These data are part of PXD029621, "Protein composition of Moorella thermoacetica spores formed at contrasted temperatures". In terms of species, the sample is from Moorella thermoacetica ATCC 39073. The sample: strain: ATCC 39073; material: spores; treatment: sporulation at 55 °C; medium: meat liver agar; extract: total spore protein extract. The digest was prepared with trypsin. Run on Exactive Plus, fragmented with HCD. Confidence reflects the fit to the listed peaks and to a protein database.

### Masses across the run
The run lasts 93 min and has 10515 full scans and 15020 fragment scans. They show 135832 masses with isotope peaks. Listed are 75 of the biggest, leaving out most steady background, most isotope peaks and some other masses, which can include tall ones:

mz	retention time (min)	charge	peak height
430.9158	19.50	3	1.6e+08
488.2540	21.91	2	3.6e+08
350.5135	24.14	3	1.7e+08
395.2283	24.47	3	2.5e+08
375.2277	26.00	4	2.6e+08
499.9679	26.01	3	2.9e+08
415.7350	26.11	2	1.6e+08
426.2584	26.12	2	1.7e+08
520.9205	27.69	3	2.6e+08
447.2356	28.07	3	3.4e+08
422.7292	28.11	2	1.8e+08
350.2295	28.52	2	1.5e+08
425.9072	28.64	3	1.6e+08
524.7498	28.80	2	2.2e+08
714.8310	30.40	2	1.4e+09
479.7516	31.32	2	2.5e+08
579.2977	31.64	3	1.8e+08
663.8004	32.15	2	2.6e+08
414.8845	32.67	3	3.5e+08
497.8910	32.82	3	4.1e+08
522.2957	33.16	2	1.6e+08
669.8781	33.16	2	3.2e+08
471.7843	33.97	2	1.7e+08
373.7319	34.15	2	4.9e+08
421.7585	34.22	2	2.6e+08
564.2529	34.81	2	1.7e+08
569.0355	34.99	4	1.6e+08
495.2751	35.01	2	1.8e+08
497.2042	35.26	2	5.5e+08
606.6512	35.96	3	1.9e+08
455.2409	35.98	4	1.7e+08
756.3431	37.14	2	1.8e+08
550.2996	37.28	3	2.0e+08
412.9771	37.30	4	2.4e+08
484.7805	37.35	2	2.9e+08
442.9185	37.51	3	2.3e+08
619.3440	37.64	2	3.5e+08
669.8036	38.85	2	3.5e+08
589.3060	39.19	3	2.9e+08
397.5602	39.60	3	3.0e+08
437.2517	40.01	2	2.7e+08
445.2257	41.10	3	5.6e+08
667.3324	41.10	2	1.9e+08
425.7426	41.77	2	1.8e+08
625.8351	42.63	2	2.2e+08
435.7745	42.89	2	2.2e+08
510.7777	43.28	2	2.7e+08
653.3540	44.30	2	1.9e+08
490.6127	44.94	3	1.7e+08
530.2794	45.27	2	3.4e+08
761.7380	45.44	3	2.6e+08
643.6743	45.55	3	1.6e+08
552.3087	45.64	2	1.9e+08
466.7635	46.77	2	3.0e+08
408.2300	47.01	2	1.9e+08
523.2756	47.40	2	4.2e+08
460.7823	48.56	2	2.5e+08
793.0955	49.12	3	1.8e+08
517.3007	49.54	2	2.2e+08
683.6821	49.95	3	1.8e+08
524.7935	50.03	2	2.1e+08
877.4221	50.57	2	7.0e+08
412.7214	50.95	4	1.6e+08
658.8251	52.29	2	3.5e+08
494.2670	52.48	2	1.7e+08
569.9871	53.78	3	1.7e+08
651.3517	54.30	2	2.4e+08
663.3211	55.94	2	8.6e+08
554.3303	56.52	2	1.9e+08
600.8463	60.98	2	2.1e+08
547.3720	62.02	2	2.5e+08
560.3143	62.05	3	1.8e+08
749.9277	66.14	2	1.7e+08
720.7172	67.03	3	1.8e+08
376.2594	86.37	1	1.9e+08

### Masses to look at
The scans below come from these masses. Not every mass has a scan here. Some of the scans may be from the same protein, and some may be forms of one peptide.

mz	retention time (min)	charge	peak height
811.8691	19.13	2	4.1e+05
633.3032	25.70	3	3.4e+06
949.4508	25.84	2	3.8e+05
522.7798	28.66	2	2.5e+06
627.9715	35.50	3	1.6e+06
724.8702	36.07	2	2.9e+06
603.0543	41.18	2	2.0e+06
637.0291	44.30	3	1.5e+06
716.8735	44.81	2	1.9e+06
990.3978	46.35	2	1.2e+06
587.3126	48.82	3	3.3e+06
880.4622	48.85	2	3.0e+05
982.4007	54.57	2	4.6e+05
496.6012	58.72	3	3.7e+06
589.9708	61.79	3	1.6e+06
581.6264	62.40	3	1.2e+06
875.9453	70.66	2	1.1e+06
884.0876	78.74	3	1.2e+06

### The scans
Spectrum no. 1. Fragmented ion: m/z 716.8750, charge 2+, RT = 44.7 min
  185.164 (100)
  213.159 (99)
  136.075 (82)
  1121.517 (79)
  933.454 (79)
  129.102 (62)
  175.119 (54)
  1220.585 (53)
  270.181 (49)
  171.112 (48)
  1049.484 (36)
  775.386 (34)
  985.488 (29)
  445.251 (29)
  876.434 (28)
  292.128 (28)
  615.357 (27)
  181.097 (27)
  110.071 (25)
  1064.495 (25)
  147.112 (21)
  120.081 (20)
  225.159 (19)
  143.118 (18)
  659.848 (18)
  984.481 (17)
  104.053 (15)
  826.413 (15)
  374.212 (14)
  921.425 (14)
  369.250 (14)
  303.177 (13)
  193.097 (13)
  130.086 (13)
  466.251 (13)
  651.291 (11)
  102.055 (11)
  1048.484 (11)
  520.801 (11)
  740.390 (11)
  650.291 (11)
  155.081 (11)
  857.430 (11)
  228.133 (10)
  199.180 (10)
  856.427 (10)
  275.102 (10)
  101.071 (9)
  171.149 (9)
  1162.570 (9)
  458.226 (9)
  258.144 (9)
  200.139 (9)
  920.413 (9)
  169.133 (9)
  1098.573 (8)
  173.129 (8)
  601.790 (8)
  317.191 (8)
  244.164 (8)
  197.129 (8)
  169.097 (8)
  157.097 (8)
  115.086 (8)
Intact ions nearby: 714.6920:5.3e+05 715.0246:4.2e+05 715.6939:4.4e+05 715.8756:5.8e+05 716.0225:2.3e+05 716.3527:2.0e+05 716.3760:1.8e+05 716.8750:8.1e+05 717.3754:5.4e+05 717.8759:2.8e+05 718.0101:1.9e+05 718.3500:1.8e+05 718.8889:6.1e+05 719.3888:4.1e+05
Annotated peaks: y1 +R 175.119 | y3 +GA 303.177 | y4 +A 374.212 | y5 +A 445.251 | y7 +GI 615.357 | y8 +C[Carbamidomethyl] 775.386 | y9 +T 876.434 | y10 +G 933.454 | y11 +M 1064.495 | y12 +G 1121.517 | y13 +V 1220.585 | b2 +IV 213.159 | b4 +VG 369.250 | y10-H2O++ 458.226 | y13-H2O++ 601.790 | a2 185.164 | VG-CO internal 129.102 | GI-CO internal 143.118 | VG internal 157.097 | GI internal 171.112 | immonium M 104.053
Best match: IVVGMGTC[Carbamidomethyl]GIAAGAR
Chance of being right: 99%
Other contenders: n/a
From: NAD(P)-dependent iron-only hydrogenase diaphorase component flavoprotein (Moth_1718, Q2RHR9)

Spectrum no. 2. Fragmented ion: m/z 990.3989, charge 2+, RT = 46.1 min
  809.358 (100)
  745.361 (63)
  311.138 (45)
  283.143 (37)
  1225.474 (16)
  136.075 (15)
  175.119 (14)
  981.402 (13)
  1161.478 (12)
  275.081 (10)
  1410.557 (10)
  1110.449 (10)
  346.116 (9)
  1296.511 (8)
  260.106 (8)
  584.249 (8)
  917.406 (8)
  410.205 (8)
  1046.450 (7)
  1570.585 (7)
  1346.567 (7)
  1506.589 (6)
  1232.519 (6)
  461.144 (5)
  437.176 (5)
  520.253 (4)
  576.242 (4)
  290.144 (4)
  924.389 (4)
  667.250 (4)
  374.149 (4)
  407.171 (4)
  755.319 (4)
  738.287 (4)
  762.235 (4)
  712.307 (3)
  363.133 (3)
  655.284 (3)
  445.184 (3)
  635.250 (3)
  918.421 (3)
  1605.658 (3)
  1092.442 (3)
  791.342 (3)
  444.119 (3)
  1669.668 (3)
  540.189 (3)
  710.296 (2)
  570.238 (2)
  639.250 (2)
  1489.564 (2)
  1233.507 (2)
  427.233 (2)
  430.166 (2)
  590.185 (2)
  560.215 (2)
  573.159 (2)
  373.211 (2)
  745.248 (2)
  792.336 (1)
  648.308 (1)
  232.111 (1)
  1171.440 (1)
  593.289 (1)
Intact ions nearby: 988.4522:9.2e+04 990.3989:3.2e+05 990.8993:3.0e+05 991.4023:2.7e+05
Annotated peaks: y1 +R 175.119 | y2 +D 290.144 | y3 +M[Oxidation] 437.176 | y4 +F 584.249 | y5 +A 655.284 | y6 +G 712.307 | y7 +P 809.358 | y8 +D 924.389 | y9 +G 981.402 | y10 +E 1110.449 | y11 +D 1225.474 | y12 +A 1296.511 | y13 +N 1410.557 | y14 +C[Carbamidomethyl] 1570.585 | y15 +V 1669.668 | b2 +YF 311.138 | b3 +V 410.205 | b4 +C[Carbamidomethyl] 570.238 | b6 +NA 755.319 | b10 1171.440 | y4-CH4SO 520.253 | y6-CH4SO 648.308 | y7-CH4SO 745.361 | y7-H2O 791.342 | y7-NH3 792.336 | y9-CH4SO 917.406 | y10-CH4SO 1046.450 | y10-H2O 1092.442 | y11-CH4SO 1161.478 | y12-CH4SO 1232.519 | y14-CH4SO 1506.589 | y15-CH4SO 1605.658 | b5-NH3 667.250 | b6-NH3 738.287 | a2 283.143 | VC[Carbamidomethyl]-CO internal 232.111 | VC[Carbamidomethyl] internal 260.106 | C[Carbamidomethyl]N internal 275.081 | C[Carbamidomethyl]NA internal 346.116 | VC[Carbamidomethyl]N internal 374.149 | FVC[Carbamidomethyl] internal 407.171 | VC[Carbamidomethyl]NA internal 445.184 | C[Carbamidomethyl]NAD internal 461.144 | PGAFM[Oxidation]D internal 635.250 | immonium Y 136.075
Best match: YFVC[Carbamidomethyl]NADEGDPGAFM[Oxidation]DR
Chance of being right: 99%
Other contenders: n/a
From: NAD(P)-dependent iron-only hydrogenase diaphorase component flavoprotein (Moth_1718, Q2RHR9)

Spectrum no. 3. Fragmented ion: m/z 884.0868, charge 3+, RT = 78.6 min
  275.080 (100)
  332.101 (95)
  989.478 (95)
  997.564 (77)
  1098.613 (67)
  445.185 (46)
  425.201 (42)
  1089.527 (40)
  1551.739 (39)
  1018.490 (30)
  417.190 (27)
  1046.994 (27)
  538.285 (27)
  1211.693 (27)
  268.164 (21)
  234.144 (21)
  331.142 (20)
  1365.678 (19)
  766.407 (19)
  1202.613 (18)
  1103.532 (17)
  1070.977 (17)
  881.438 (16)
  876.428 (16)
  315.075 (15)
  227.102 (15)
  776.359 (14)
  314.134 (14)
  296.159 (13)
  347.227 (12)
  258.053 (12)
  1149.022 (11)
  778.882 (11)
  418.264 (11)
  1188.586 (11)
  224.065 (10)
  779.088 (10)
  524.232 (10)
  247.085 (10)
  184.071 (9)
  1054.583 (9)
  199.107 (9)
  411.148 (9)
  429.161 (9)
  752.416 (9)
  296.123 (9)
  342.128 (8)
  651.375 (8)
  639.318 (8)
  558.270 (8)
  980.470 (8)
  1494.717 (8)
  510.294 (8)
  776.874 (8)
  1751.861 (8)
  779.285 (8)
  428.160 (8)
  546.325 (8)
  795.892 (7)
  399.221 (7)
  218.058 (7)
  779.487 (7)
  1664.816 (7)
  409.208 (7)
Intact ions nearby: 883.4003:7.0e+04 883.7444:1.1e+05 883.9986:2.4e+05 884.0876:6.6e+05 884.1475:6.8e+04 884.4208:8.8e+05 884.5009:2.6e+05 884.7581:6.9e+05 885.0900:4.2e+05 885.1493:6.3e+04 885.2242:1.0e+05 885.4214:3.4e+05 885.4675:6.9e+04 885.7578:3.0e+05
Annotated peaks: y2 +SK 234.144 | y3 +L 347.227 | y4 +A 418.264 | y5 +Q 546.325 | y7 +GY 766.407 | y8 +D 881.438 | y9 +H 1018.490 | y10 +A 1089.527 | y11 +I 1202.613 | y12 +Y 1365.678 | y13 +E 1494.717 | y14 +G 1551.739 | y15 +I 1664.816 | y16 +S 1751.861 | y16++ 876.428 | y18++ +PE 989.478 | y19++ +D 1046.994 | y20++ +I 1103.532 | y22++ +GL 1188.586 | b2 +NC[Carbamidomethyl] 275.080 | b3 +G 332.101 | b4 +L 445.185 | b5 +I 558.270 | y18-H2O++ 980.470 | b2-NH3 258.053 | b3-NH3 315.075 | b4-NH3 428.160 | a2 247.085 | a4 417.190 | PE-CO internal 199.107 | C[Carbamidomethyl]G internal 218.058 | PE internal 227.102 | PES-H2O internal 296.123 | PES internal 314.134 | C[Carbamidomethyl]GL internal 331.142 | DPE internal 342.128 | GLID internal 399.221 | DPES internal 429.161
Best match: NC[Carbamidomethyl]GLIDPESIGEYIAHDGYQALSK
Chance of being right: 99%
Other contenders: n/a
From: NAD(P)-dependent iron-only hydrogenase diaphorase component flavoprotein (Moth_1718, Q2RHR9)

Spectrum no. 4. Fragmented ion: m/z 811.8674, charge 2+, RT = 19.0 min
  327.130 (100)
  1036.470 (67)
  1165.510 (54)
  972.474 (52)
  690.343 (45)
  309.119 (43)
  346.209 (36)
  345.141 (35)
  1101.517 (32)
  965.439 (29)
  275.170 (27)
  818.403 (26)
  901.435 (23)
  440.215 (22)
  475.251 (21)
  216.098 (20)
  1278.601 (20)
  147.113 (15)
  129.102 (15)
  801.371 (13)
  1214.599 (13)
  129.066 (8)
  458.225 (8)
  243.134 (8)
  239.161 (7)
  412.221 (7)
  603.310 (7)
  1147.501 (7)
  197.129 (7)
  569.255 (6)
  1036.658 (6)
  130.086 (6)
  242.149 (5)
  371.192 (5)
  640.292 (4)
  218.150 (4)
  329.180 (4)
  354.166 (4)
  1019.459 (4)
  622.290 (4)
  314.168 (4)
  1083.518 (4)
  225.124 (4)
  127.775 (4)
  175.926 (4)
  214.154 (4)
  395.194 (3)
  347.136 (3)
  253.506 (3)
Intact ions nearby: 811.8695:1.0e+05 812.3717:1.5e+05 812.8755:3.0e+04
Annotated peaks: y1 +K 147.113 | y2 +A 218.150 | y3 +G 275.170 | y4 +A 346.209 | y5 +E 475.251 | y6 +Q 603.310 | y7 +S 690.343 | y8 +Q 818.403 | y9 +M[Oxidation] 965.439 | y10 +A 1036.470 | y11 +E 1165.510 | y12 +L 1278.601 | b3 +ESQ 345.141 | b4 +L 458.225 | y1-H2O 129.102 | y1-NH3 130.086 | y4-NH3 329.180 | y8-NH3 801.371 | y9-CH4SO 901.435 | y10-CH4SO 972.474 | y11-CH4SO 1101.517 | y11-H2O 1147.501 | y12-CH4SO 1214.599 | b3-H2O 327.130 | b4-H2O 440.215 | b5-H2O 569.255 | b6-H2O 640.292 | AG internal 129.066 | QL-CO internal 214.154 | SQ internal 216.098 | LE-H2O internal 225.124 | QL internal 242.149 | LE internal 243.134 | AM[Oxidation]Q internal 347.136 | QLE internal 371.192
Best match: ESQLEAM[Oxidation]QSQEAGAK
Chance of being right: 99%
Other contenders: n/a
From: NAD(P)-dependent iron-only hydrogenase diaphorase component flavoprotein (Moth_1718, Q2RHR9)

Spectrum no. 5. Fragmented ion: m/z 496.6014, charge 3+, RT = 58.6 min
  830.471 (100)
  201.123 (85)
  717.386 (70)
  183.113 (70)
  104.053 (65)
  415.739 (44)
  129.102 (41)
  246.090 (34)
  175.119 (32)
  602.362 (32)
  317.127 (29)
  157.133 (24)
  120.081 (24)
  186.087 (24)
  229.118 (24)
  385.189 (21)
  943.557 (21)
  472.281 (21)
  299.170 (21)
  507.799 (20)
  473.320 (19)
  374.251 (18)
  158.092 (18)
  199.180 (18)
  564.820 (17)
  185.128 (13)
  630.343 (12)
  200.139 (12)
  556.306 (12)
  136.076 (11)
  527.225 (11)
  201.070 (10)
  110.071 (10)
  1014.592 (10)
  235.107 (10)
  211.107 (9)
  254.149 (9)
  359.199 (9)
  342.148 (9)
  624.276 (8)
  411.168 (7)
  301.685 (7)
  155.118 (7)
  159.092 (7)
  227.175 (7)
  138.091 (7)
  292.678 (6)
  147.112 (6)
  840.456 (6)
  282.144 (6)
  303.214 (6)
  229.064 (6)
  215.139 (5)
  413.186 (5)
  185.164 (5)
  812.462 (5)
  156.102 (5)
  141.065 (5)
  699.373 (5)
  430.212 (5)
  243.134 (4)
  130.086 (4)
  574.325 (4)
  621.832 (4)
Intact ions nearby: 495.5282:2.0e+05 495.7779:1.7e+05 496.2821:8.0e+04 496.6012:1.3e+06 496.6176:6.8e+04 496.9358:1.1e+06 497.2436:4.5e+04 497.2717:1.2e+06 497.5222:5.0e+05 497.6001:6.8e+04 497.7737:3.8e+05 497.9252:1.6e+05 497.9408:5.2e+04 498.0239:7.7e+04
Annotated peaks: y1 +R 175.119 | y2 +K 303.214 | y3 +A 374.251 | y4 +V 473.320 | y5 +E 602.362 | y5++ 301.685 | y6 +D 717.386 | y6++ 359.199 | y7 +L 830.471 | y7++ 415.739 | y8 +I 943.557 | y8++ 472.281 | y9 +A 1014.592 | y9++ 507.799 | y10++ +N 564.820 | y11++ +M 630.343 | b2 +EV 229.118 | y1-NH3 158.092 | y5-H2O++ 292.678 | y6-H2O 699.373 | y7-H2O 812.462 | y10-NH3++ 556.306 | y11-NH3++ 621.832 | b2-H2O 211.107 | b3-H2O 342.148 | b5-H2O 527.225 | a2 201.123 | AI-CO internal 157.133 | AI internal 185.128 | NA internal 186.087 | IL-CO internal 199.180 | AK internal 200.139 | IL internal 227.175 | MN internal 246.090 | NAI internal 299.170 | MNA internal 317.127 | MNAI internal 430.212 | immonium M 104.053
Best match: EVMNAILDEVAKR
Chance of being right: 99%
Other contenders: n/a
From: NAD(P)-dependent iron-only hydrogenase diaphorase component flavoprotein (Moth_1718, Q2RHR9)

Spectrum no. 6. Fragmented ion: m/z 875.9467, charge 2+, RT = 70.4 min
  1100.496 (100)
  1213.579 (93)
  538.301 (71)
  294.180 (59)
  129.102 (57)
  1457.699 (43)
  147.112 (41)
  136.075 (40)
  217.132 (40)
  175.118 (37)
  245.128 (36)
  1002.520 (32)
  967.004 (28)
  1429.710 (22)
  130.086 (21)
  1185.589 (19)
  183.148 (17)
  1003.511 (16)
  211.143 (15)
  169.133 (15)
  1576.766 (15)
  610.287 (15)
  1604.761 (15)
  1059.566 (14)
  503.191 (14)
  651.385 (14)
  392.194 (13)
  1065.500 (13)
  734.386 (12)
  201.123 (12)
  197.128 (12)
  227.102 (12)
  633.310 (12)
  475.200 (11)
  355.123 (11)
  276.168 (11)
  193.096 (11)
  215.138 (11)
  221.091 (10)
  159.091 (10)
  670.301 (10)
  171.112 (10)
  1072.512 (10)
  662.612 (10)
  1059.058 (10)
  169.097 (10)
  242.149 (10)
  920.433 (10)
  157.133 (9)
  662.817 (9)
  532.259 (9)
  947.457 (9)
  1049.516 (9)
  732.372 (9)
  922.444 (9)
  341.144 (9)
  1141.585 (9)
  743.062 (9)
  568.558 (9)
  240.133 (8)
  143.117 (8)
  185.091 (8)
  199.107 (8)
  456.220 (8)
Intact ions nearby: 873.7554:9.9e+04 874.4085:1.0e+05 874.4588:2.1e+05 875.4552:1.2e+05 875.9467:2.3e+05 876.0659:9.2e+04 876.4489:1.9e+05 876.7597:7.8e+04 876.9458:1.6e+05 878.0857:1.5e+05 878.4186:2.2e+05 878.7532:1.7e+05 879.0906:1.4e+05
Annotated peaks: y1 +K 147.112 | y2 +F 294.180 | y4 +PF 538.301 | y5 +L 651.385 | y9 1141.585 | b4 355.123 | b6 +VR 610.287 | b10 1100.496 | b11 +L 1213.579 | b13 +PF 1457.699 | b14 +F 1604.761 | y1-H2O 129.102 | y1-NH3 130.086 | y2-H2O 276.168 | a11 1185.589 | a13 1429.710 | a14 1576.766 | AV-CO internal 143.117 | AV internal 171.112 | LP-CO internal 183.148 | LP internal 211.143 | PF-CO internal 217.132 | PF internal 245.128 | PFF internal 392.194 | immonium Y 136.075
Best match: [Gln->pyro-Glu]-QGDAVRPYTELPFFK
Chance of being right: 90%
Other contenders: n/a
From: NAD(P)-dependent iron-only hydrogenase diaphorase component flavoprotein (Moth_1718, Q2RHR9)

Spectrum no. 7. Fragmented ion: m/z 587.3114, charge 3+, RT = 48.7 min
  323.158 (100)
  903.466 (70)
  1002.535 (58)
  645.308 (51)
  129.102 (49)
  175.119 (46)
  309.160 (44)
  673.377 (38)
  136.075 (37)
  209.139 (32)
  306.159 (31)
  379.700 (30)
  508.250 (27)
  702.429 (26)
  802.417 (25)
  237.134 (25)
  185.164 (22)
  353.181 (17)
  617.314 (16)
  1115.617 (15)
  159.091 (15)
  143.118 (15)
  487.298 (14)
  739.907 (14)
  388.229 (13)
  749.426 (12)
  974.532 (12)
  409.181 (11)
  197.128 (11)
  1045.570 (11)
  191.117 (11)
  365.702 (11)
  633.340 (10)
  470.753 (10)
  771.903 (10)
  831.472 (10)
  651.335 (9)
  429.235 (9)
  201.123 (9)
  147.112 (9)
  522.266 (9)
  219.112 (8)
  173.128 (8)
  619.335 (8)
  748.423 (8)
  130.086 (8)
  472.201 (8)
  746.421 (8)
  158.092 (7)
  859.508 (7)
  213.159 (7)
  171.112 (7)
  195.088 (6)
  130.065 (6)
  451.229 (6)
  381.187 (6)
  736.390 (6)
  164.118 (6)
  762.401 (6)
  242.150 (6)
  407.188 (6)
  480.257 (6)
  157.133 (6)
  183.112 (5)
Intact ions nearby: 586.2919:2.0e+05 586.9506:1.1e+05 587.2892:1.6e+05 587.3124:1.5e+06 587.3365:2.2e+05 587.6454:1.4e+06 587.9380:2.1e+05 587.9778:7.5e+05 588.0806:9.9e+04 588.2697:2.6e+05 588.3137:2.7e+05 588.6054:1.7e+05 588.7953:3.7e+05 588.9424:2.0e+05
Annotated peaks: y1 +R 175.119 | y3 +VN 388.229 | y4 +V 487.298 | y5 +W 673.377 | y6 +E 802.417 | y7 +T 903.466 | y8 +V 1002.535 | y9 +I 1115.617 | y13++ 762.401 | b2 +HV 237.134 | b4 +VD 451.229 | b5 +G 508.250 | b6 +H 645.308 | b6++ 323.158 | b7++ +I 379.700 | b8++ +V 429.235 | b13++ 736.390 | y1-NH3 158.092 | b9-H2O++ 470.753 | a2 209.139 | a5 480.257 | a6 617.314 | VT-CO internal 173.128 | VT-H2O internal 183.112 | IV-CO internal 185.164 | GH internal 195.088 | VT internal 201.123 | IV internal 213.159 | VDGH internal 409.181 | immonium W 159.091
Best match: HVVDGHIVTEWVVNR
Chance of being right: 99%
Other contenders: n/a
From: NAD(P)-dependent iron-only hydrogenase diaphorase component flavoprotein (Moth_1718, Q2RHR9)

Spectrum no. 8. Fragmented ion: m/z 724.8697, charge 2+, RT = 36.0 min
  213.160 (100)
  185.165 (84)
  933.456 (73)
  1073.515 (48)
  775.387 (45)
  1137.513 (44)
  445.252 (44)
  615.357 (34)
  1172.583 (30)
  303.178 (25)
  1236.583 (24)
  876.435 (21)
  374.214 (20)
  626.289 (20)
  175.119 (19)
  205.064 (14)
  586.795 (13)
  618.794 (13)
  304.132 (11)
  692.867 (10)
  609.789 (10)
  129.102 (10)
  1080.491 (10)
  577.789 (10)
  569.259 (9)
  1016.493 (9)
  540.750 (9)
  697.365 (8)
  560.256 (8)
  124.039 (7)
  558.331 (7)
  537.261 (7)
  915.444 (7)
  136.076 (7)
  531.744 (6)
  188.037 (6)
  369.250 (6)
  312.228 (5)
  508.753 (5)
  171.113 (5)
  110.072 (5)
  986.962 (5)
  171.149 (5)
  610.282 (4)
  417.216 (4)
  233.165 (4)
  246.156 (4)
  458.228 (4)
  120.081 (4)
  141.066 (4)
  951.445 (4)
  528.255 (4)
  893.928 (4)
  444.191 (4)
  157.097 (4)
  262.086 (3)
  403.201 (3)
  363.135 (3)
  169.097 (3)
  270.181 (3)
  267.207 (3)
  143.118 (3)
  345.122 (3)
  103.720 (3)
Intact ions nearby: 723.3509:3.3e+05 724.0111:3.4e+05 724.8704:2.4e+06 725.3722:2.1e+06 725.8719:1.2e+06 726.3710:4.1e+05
Against scan 1, this peptide measures about 15.99 Da heavier. Shared peaks include scan 1's y1, y3, y4, y5, y7, y8, y9 and y10. Moved by the same mass: scan 1's y11 to 1080.491, y12 to 1137.513, y13 to 1236.583.
Annotated peaks: y1 +R 175.119 | y2 +A 246.156 | y3 +G 303.178 | y4 +A 374.214 | y5 +A 445.252 | y6 +I 558.331 | y7 +G 615.357 | y8 +C[Carbamidomethyl] 775.387 | y9 +T 876.435 | y10 +G 933.456 | y11 +M[Oxidation] 1080.491 | y11++ 540.750 | y12 +G 1137.513 | y12++ 569.259 | y13 +V 1236.583 | y13++ 618.794 | b2 +IV 213.160 | b3 +V 312.228 | b4 +G 369.250 | y10-H2O 915.444 | y10-H2O++ 458.228 | y11-CH4SO 1016.493 | y11-CH4SO++ 508.753 | y11-H2O++ 531.744 | y12-CH4SO 1073.515 | y12-CH4SO++ 537.261 | y12-H2O++ 560.256 | y13-CH4SO 1172.583 | y13-CH4SO++ 586.795 | y13-H2O++ 609.789 | y13-NH3++ 610.282 | a2 185.165 | parent-CH4SO++ 692.867 | VG-CO internal 129.102 | GI-CO internal 143.118 | VG internal 157.097 | GI internal 171.113 | GM[Oxidation] internal 205.064 | TC[Carbamidomethyl] internal 262.086 | VGM[Oxidation] internal 304.132 | GM[Oxidation]GT internal 363.135 | VVGM[Oxidation] internal 403.201
Best match: IVVGM[Oxidation]GTC[Carbamidomethyl]GIAAGAR
Chance of being right: 99%
Other contenders: n/a
From: NAD(P)-dependent iron-only hydrogenase diaphorase component flavoprotein (Moth_1718, Q2RHR9)

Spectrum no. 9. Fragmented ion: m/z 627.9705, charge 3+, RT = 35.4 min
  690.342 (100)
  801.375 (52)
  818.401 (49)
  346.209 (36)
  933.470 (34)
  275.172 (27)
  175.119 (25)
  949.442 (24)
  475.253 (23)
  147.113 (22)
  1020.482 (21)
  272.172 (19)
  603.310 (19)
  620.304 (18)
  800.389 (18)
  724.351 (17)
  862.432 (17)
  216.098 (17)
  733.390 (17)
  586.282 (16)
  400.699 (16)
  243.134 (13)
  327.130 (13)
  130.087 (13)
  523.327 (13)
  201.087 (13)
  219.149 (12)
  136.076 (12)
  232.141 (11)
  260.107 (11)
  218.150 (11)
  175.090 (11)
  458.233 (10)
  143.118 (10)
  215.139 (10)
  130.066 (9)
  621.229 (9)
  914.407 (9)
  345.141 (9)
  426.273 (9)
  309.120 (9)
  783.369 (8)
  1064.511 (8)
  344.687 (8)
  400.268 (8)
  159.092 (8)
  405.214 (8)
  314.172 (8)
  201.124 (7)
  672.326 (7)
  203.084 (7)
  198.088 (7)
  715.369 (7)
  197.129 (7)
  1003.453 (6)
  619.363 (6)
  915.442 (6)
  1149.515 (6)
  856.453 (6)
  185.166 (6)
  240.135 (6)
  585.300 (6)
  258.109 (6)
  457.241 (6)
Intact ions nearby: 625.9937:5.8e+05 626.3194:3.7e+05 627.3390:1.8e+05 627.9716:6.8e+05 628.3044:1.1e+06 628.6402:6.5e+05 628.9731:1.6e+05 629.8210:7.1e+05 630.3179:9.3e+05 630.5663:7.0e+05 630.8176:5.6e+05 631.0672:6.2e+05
Against scan 4, this peptide measures about 259.17 Da heavier. Shared peaks include scan 4's y1, y2, y3, y4, y5, y6, y7 and y8.
Annotated peaks: y1 +K 147.113 | y2 +A 218.150 | y3 +G 275.172 | y4 +A 346.209 | y5 +E 475.253 | y6 +Q 603.310 | y7 +S 690.342 | y8 +Q 818.401 | y9 +M 949.442 | y10 +A 1020.482 | y11 +E 1149.515 | b3 +FKE 405.214 | b5 +SQ 620.304 | b6 +L 733.390 | b7 +E 862.432 | b8 +A 933.470 | b9 +M 1064.511 | y1-NH3 130.087 | y2-NH3 201.124 | y5-H2O 457.241 | y6-H2O 585.300 | y6-NH3 586.282 | y7-H2O 672.326 | y8-H2O 800.389 | y8-NH3 801.375 | y8-H2O++ 400.699 | y10-NH3 1003.453 | AM-CO internal 175.090 | SQ-H2O internal 198.088 | EA internal 201.087 | AM internal 203.084 | LE-CO internal 215.139 | SQ internal 216.098 | LE internal 243.134 | QE internal 258.109 | MQ internal 260.107 | LEA internal 314.172 | ESQ-H2O internal 327.130 | ESQ internal 345.141
Best match: FKESQLEAMQSQEAGAK
Chance of being right: 99%
Other contenders: n/a
From: NAD(P)-dependent iron-only hydrogenase diaphorase component flavoprotein (Moth_1718, Q2RHR9)

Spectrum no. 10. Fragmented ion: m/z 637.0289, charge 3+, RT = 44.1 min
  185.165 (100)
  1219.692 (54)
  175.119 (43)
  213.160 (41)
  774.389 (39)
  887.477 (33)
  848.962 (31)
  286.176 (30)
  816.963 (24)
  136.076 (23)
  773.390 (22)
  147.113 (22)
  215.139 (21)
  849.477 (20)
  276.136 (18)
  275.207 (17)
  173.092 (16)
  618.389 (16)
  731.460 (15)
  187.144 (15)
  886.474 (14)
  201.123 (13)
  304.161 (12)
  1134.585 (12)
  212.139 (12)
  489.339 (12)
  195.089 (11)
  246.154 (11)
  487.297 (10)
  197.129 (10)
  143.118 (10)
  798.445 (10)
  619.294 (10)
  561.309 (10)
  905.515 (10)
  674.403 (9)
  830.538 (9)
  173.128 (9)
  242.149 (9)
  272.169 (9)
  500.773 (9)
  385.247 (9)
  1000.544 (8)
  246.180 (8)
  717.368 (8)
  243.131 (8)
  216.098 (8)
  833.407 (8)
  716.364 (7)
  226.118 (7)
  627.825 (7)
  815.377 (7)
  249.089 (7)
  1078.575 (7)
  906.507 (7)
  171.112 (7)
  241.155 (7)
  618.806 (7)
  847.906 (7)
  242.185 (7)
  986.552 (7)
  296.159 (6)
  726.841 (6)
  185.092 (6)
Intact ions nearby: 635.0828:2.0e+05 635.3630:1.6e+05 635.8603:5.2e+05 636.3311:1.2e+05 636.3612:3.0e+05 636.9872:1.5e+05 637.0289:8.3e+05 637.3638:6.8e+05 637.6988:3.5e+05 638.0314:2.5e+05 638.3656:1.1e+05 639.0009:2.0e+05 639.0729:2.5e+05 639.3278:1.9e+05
Annotated peaks: y1 +K 147.113 | y2 +K 275.207 | y4 +TI 489.339 | y5 +E 618.389 | y6 +I 731.460 | y7 +V 830.538 | y10 +PYE 1219.692 | y11++ +K 674.403 | y13++ +TM[Oxidation] 798.445 | y14++ +T 848.962 | y15++ +L 905.515 | b2 +VL 213.160 | y14-CH4SO++ 816.963 | a2 185.165 | immonium Y 136.076
Best match: VLTTM[Oxidation]KPYEVIETIKK
Chance of being right: 99%
Other contenders: n/a
From: NAD(P)-dependent iron-only hydrogenase diaphorase component flavoprotein (Moth_1718, Q2RHR9)
Probably co-isolated: TALVIGGGDGGVVR (2+), giving b2 173.092 | y1 175.119 | b3 286.176 | b4 385.247 | y5 487.297 | y8 716.364 | y9 773.390 | y10 886.474

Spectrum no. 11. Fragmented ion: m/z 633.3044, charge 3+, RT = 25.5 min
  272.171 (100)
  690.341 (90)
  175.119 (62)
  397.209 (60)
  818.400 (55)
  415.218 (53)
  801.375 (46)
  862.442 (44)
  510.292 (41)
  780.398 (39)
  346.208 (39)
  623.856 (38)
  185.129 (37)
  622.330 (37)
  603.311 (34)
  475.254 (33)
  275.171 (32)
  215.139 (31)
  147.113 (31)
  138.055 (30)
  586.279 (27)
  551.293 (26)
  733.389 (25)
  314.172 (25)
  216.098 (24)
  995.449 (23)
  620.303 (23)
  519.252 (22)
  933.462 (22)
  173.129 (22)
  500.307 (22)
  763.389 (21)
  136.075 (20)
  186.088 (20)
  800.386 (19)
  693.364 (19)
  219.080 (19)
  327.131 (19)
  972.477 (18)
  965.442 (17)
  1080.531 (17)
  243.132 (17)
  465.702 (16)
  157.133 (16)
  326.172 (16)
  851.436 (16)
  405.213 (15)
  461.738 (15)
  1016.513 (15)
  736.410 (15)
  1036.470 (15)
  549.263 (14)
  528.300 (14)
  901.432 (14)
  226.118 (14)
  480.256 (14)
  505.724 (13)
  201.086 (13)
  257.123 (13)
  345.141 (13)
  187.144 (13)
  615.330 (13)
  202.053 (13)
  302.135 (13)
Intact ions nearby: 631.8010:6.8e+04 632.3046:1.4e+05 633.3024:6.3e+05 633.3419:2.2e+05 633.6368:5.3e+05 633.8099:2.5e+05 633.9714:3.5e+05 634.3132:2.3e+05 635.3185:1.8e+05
Compared with scan 9, this peptide measures about 16.00 Da heavier. Shared peaks include scan 9's b8, y1, y3, y4, y5, y6, y7 and y8. Moved by the same mass: that scan's y9 to 965.442, y10 to 1036.470.
Annotated peaks: y1 +K 147.113 | y3 +GA 275.171 | y4 +A 346.208 | y5 +E 475.254 | y6 +Q 603.311 | y7 +S 690.341 | y8 +Q 818.400 | y9 +M[Oxidation] 965.442 | y10 +A 1036.470 | b3 +FKE 405.213 | b5 +SQ 620.303 | b6 +L 733.389 | b8 +EA 933.462 | y6-NH3 586.279 | y8-H2O 800.386 | y8-NH3 801.375 | y9-CH4SO 901.432 | y10-CH4SO 972.477 | LEA internal 314.172 | ESQ-H2O internal 327.131 | ESQ internal 345.141
Best match: FKESQLEAM[Oxidation]QSQEAGAK
Chance of being right: 99%
Other contenders: n/a
From: NAD(P)-dependent iron-only hydrogenase diaphorase component flavoprotein (Moth_1718, Q2RHR9)

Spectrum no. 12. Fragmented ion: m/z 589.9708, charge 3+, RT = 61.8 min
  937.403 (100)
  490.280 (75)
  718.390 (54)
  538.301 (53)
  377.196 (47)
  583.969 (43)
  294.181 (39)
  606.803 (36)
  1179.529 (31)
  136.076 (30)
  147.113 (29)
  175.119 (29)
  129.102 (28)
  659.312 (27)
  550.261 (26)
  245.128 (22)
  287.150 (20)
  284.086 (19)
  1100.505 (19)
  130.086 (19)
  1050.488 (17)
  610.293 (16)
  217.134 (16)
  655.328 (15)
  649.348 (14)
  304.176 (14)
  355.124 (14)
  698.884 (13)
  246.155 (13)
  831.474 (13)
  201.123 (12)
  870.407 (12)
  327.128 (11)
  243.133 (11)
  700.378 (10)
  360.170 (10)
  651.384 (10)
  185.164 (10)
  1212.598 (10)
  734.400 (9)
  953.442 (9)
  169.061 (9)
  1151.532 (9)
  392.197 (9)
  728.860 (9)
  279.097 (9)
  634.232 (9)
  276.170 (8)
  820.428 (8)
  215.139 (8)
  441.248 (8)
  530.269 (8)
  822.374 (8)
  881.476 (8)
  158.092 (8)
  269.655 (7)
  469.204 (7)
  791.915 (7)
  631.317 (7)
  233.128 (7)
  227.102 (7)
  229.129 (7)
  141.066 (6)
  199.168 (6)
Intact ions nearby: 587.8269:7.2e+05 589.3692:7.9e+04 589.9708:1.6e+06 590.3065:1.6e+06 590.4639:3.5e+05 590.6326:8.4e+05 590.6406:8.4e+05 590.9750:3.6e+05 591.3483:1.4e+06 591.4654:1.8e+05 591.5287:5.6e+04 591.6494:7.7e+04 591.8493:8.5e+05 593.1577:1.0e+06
Compared with scan 6, this peptide measures about 17.01 Da heavier. Shared peaks include that scan's y1, y2, y4 and y5.
Annotated peaks: y1 +K 147.113 | y2 +F 294.181 | y3 +F 441.248 | y4 +P 538.301 | y4++ 269.655 | y5 +L 651.384 | y7 +TE 881.476 | y10++ +RPY 649.348 | y11++ +V 698.884 | y12++ +A 734.400 | y13++ +D 791.915 | y14++ +G 820.428 | y1-H2O 129.102 | y1-NH3 130.086 | y2-H2O 276.170 | b2-NH3 169.061 | b3-NH3 284.086 | b4-NH3 355.124 | b6-NH3 610.293 | b8-NH3 870.407 | b10-NH3 1100.505 | b10-H2O++ 550.261 | b11-H2O 1212.598 | b11-H2O++ 606.803 | b12-H2O++ 655.328 | b13-H2O++ 728.860 | a2 158.092 | parent-H2O+++ 583.969 | EL-CO internal 215.139 | PF-CO internal 217.134 | EL internal 243.133 | PF internal 245.128 | PFF internal 392.197 | immonium Y 136.076
Best match: QGDAVRPYTELPFFK
Chance of being right: 90%
Other contenders: n/a
From: NAD(P)-dependent iron-only hydrogenase diaphorase component flavoprotein (Moth_1718, Q2RHR9)

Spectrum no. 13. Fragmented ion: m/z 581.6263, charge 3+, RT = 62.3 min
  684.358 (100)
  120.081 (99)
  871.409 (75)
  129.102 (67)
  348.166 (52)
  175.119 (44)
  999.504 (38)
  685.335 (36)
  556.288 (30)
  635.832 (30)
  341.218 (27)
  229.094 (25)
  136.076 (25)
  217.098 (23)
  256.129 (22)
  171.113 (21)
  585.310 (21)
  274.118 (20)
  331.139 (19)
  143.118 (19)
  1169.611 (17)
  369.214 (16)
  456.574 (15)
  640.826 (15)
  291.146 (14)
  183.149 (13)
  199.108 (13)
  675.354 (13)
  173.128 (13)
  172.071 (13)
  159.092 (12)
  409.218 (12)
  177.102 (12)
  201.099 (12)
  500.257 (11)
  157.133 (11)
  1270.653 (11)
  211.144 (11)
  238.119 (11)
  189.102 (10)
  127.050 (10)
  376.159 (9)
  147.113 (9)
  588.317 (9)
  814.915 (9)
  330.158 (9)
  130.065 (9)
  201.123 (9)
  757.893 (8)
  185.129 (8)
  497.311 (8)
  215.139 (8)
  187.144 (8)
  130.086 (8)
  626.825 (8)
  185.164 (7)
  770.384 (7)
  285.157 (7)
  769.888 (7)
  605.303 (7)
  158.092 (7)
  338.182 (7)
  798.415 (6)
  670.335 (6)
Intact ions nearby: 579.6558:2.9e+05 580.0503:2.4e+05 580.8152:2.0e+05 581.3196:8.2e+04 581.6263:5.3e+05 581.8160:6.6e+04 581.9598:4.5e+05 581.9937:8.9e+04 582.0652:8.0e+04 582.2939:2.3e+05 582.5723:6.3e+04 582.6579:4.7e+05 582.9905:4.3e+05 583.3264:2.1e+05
Annotated peaks: y1 +R 175.119 | y2 +Y 338.182 | y3 +A 409.218 | y4 +F 556.288 | y5 +E 685.335 | y6 +W 871.409 | y7 +K 999.504 | y7++ 500.257 | y9 +GL 1169.611 | y9++ 585.310 | y10 +T 1270.653 | y10++ 635.832 | y11++ +P 684.358 | y12++ +F 757.893 | y14++ +GG 814.915 | b3 +GGG 172.071 | b4 +G 229.094 | b5 +F 376.159 | y1-NH3 158.092 | y10-H2O++ 626.825 | y11-H2O++ 675.354 | a4 201.099 | a5 348.166 | GL-CO internal 143.118 | GL internal 171.113 | PT internal 199.108 | PTG-H2O internal 238.119 | PTG internal 256.129 | PTGL internal 369.214 | PTGLK internal 497.311 | immonium F 120.081 | immonium Y 136.076 | immonium W 159.092
Best match: GGGGFPTGLKWEFAYR
Chance of being right: 99%
Other contenders: n/a
From: NAD(P)-dependent iron-only hydrogenase diaphorase component flavoprotein (Moth_1718, Q2RHR9)

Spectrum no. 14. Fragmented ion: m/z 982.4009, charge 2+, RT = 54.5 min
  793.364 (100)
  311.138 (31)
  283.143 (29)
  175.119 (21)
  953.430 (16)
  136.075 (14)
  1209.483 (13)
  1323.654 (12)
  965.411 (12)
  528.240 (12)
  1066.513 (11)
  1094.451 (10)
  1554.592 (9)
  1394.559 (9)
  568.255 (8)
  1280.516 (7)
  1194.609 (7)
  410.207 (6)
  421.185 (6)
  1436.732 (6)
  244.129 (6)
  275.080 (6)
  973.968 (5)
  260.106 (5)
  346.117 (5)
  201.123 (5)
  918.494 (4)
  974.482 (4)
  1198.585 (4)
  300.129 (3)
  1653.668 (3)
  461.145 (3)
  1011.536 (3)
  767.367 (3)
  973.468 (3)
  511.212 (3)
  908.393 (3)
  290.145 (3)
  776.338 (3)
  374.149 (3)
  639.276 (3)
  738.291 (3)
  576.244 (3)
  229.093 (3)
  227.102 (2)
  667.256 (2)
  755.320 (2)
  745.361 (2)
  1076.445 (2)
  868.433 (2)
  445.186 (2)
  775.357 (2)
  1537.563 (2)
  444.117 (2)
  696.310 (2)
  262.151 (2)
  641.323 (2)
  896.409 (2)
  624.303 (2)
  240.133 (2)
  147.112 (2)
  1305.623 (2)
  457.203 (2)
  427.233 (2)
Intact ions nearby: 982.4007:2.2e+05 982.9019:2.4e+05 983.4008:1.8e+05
Against scan 2, this peptide measures about 16.00 Da lighter. Recurring here: that scan's b2, b3, b6, y1 and y2. Shifted by that mass: that scan's y3 to 421.185, y4 to 568.255, y6 to 696.310, y7 to 793.364, y8 to 908.393.
Annotated peaks: y1 +R 175.119 | y2 +D 290.145 | y3 +M 421.185 | y4 +F 568.255 | y6 +GA 696.310 | y7 +P 793.364 | y8 +D 908.393 | y9 +G 965.411 | y10 +E 1094.451 | y11 +D 1209.483 | y12 +A 1280.516 | y13 +N 1394.559 | y14 +C[Carbamidomethyl] 1554.592 | y15 +V 1653.668 | b2 +YF 311.138 | b3 +V 410.207 | b6 +C[Carbamidomethyl]NA 755.320 | y7-H2O 775.357 | y7-NH3 776.338 | y10-H2O 1076.445 | y14-NH3 1537.563 | b5-NH3 667.256 | b6-NH3 738.291 | a2 283.143 | VC[Carbamidomethyl] internal 260.106 | C[Carbamidomethyl]N internal 275.080 | C[Carbamidomethyl]NA internal 346.117 | VC[Carbamidomethyl]N internal 374.149 | VC[Carbamidomethyl]NA internal 445.186 | C[Carbamidomethyl]NAD internal 461.145 | immonium Y 136.075
Best match: YFVC[Carbamidomethyl]NADEGDPGAFMDR
Chance of being right: 99%
Other contenders: n/a
From: NAD(P)-dependent iron-only hydrogenase diaphorase component flavoprotein (Moth_1718, Q2RHR9)

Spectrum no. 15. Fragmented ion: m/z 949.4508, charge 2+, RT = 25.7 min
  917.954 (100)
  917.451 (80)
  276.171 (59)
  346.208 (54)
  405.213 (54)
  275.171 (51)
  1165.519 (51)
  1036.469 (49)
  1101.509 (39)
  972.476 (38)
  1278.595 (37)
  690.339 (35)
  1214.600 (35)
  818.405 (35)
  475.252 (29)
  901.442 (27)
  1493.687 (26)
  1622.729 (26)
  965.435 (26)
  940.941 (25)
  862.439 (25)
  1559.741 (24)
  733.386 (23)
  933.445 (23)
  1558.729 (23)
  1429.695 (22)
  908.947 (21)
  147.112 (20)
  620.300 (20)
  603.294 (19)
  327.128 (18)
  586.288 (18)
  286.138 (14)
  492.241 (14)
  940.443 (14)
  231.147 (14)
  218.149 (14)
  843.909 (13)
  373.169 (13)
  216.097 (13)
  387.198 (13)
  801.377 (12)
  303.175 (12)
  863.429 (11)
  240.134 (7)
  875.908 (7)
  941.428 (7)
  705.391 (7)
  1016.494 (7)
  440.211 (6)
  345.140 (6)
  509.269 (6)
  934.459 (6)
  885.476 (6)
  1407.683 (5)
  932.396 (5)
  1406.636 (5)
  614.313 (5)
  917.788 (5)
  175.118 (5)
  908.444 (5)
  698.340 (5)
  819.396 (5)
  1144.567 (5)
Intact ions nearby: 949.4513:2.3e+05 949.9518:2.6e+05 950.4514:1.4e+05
The same neutral mass as scan 11, at another charge and at about the same time. Recurring here: scan 11's y1, y3, y4, y5, y7, y8, y9 and y10.
Annotated peaks: y1 +K 147.112 | y2 +A 218.149 | y3 +G 275.171 | y4 +A 346.208 | y5 +E 475.252 | y7 +SQ 690.339 | y8 +Q 818.405 | y9 +M[Oxidation] 965.435 | y10 +A 1036.469 | y11 +E 1165.519 | y12 +L 1278.595 | y14 +SQ 1493.687 | y15 +E 1622.729 | y16++ +K 875.908 | b2 +FK 276.171 | b3 +E 405.213 | b4 +S 492.241 | b5 +Q 620.300 | b6 +L 733.386 | b7 +E 862.439 | y6-NH3 586.288 | y8-NH3 801.377 | y10-CH4SO 972.476 | y11-CH4SO 1101.509 | y12-CH4SO 1214.600 | y14-CH4SO 1429.695 | y15-CH4SO 1558.729 | b3-H2O 387.198 | b10-CH4SO 1144.567 | a6 705.391 | parent-CH4SO++ 917.451 | parent-H2O++ 940.443 | parent-NH3++ 940.941 | SQ internal 216.097 | ESQ-H2O internal 327.128 | ESQ internal 345.140 | parent-CH4SO++ M+1 917.954 | y15-CH4SO M+1 1559.741
Best match: FKESQLEAM[Oxidation]QSQEAGAK
Chance of being right: 99%
Other contenders: n/a
From: NAD(P)-dependent iron-only hydrogenase diaphorase component flavoprotein (Moth_1718, Q2RHR9)

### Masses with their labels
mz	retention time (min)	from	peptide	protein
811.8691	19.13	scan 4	ESQLEAM[Oxidation]QSQEAGAK	NAD(P)-dependent iron-only hydrogenase diaphorase component flavoprotein (Q2RHR9)
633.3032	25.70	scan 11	FKESQLEAM[Oxidation]QSQEAGAK	NAD(P)-dependent iron-only hydrogenase diaphorase component flavoprotein (Q2RHR9)
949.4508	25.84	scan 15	FKESQLEAM[Oxidation]QSQEAGAK	NAD(P)-dependent iron-only hydrogenase diaphorase component flavoprotein (Q2RHR9)
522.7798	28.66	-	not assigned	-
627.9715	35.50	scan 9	FKESQLEAMQSQEAGAK	NAD(P)-dependent iron-only hydrogenase diaphorase component flavoprotein (Q2RHR9)
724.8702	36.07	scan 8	IVVGM[Oxidation]GTC[Carbamidomethyl]GIAAGAR	NAD(P)-dependent iron-only hydrogenase diaphorase component flavoprotein (Q2RHR9)
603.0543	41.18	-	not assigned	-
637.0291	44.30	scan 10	VLTTM[Oxidation]KPYEVIETIKK	NAD(P)-dependent iron-only hydrogenase diaphorase component flavoprotein (Q2RHR9)
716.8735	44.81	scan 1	IVVGMGTC[Carbamidomethyl]GIAAGAR	NAD(P)-dependent iron-only hydrogenase diaphorase component flavoprotein (Q2RHR9)
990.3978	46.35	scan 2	YFVC[Carbamidomethyl]NADEGDPGAFM[Oxidation]DR	NAD(P)-dependent iron-only hydrogenase diaphorase component flavoprotein (Q2RHR9)
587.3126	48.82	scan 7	HVVDGHIVTEWVVNR	NAD(P)-dependent iron-only hydrogenase diaphorase component flavoprotein (Q2RHR9)
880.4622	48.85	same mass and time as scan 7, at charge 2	HVVDGHIVTEWVVNR	NAD(P)-dependent iron-only hydrogenase diaphorase component flavoprotein (Q2RHR9)
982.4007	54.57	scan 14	YFVC[Carbamidomethyl]NADEGDPGAFMDR	NAD(P)-dependent iron-only hydrogenase diaphorase component flavoprotein (Q2RHR9)
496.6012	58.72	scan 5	EVMNAILDEVAKR	NAD(P)-dependent iron-only hydrogenase diaphorase component flavoprotein (Q2RHR9)
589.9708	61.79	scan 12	QGDAVRPYTELPFFK	NAD(P)-dependent iron-only hydrogenase diaphorase component flavoprotein (Q2RHR9)
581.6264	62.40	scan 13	GGGGFPTGLKWEFAYR	NAD(P)-dependent iron-only hydrogenase diaphorase component flavoprotein (Q2RHR9)
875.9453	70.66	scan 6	[Gln->pyro-Glu]-QGDAVRPYTELPFFK	NAD(P)-dependent iron-only hydrogenase diaphorase component flavoprotein (Q2RHR9)
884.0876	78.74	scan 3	NC[Carbamidomethyl]GLIDPESIGEYIAHDGYQALSK	NAD(P)-dependent iron-only hydrogenase diaphorase component flavoprotein (Q2RHR9)

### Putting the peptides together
- Scans 1, 2, 3, 4, 5, 6, 7, 8, 9, 10, 11, 12, 13, 14 and 15: 10 peptides of NAD(P)-dependent iron-only hydrogenase diaphorase component flavoprotein (Moth_1718, Q2RHR9). These scans cover residues 11-27, 30-57, 106-135, 144-183, 190-205 and 212-228 of its 619 residues.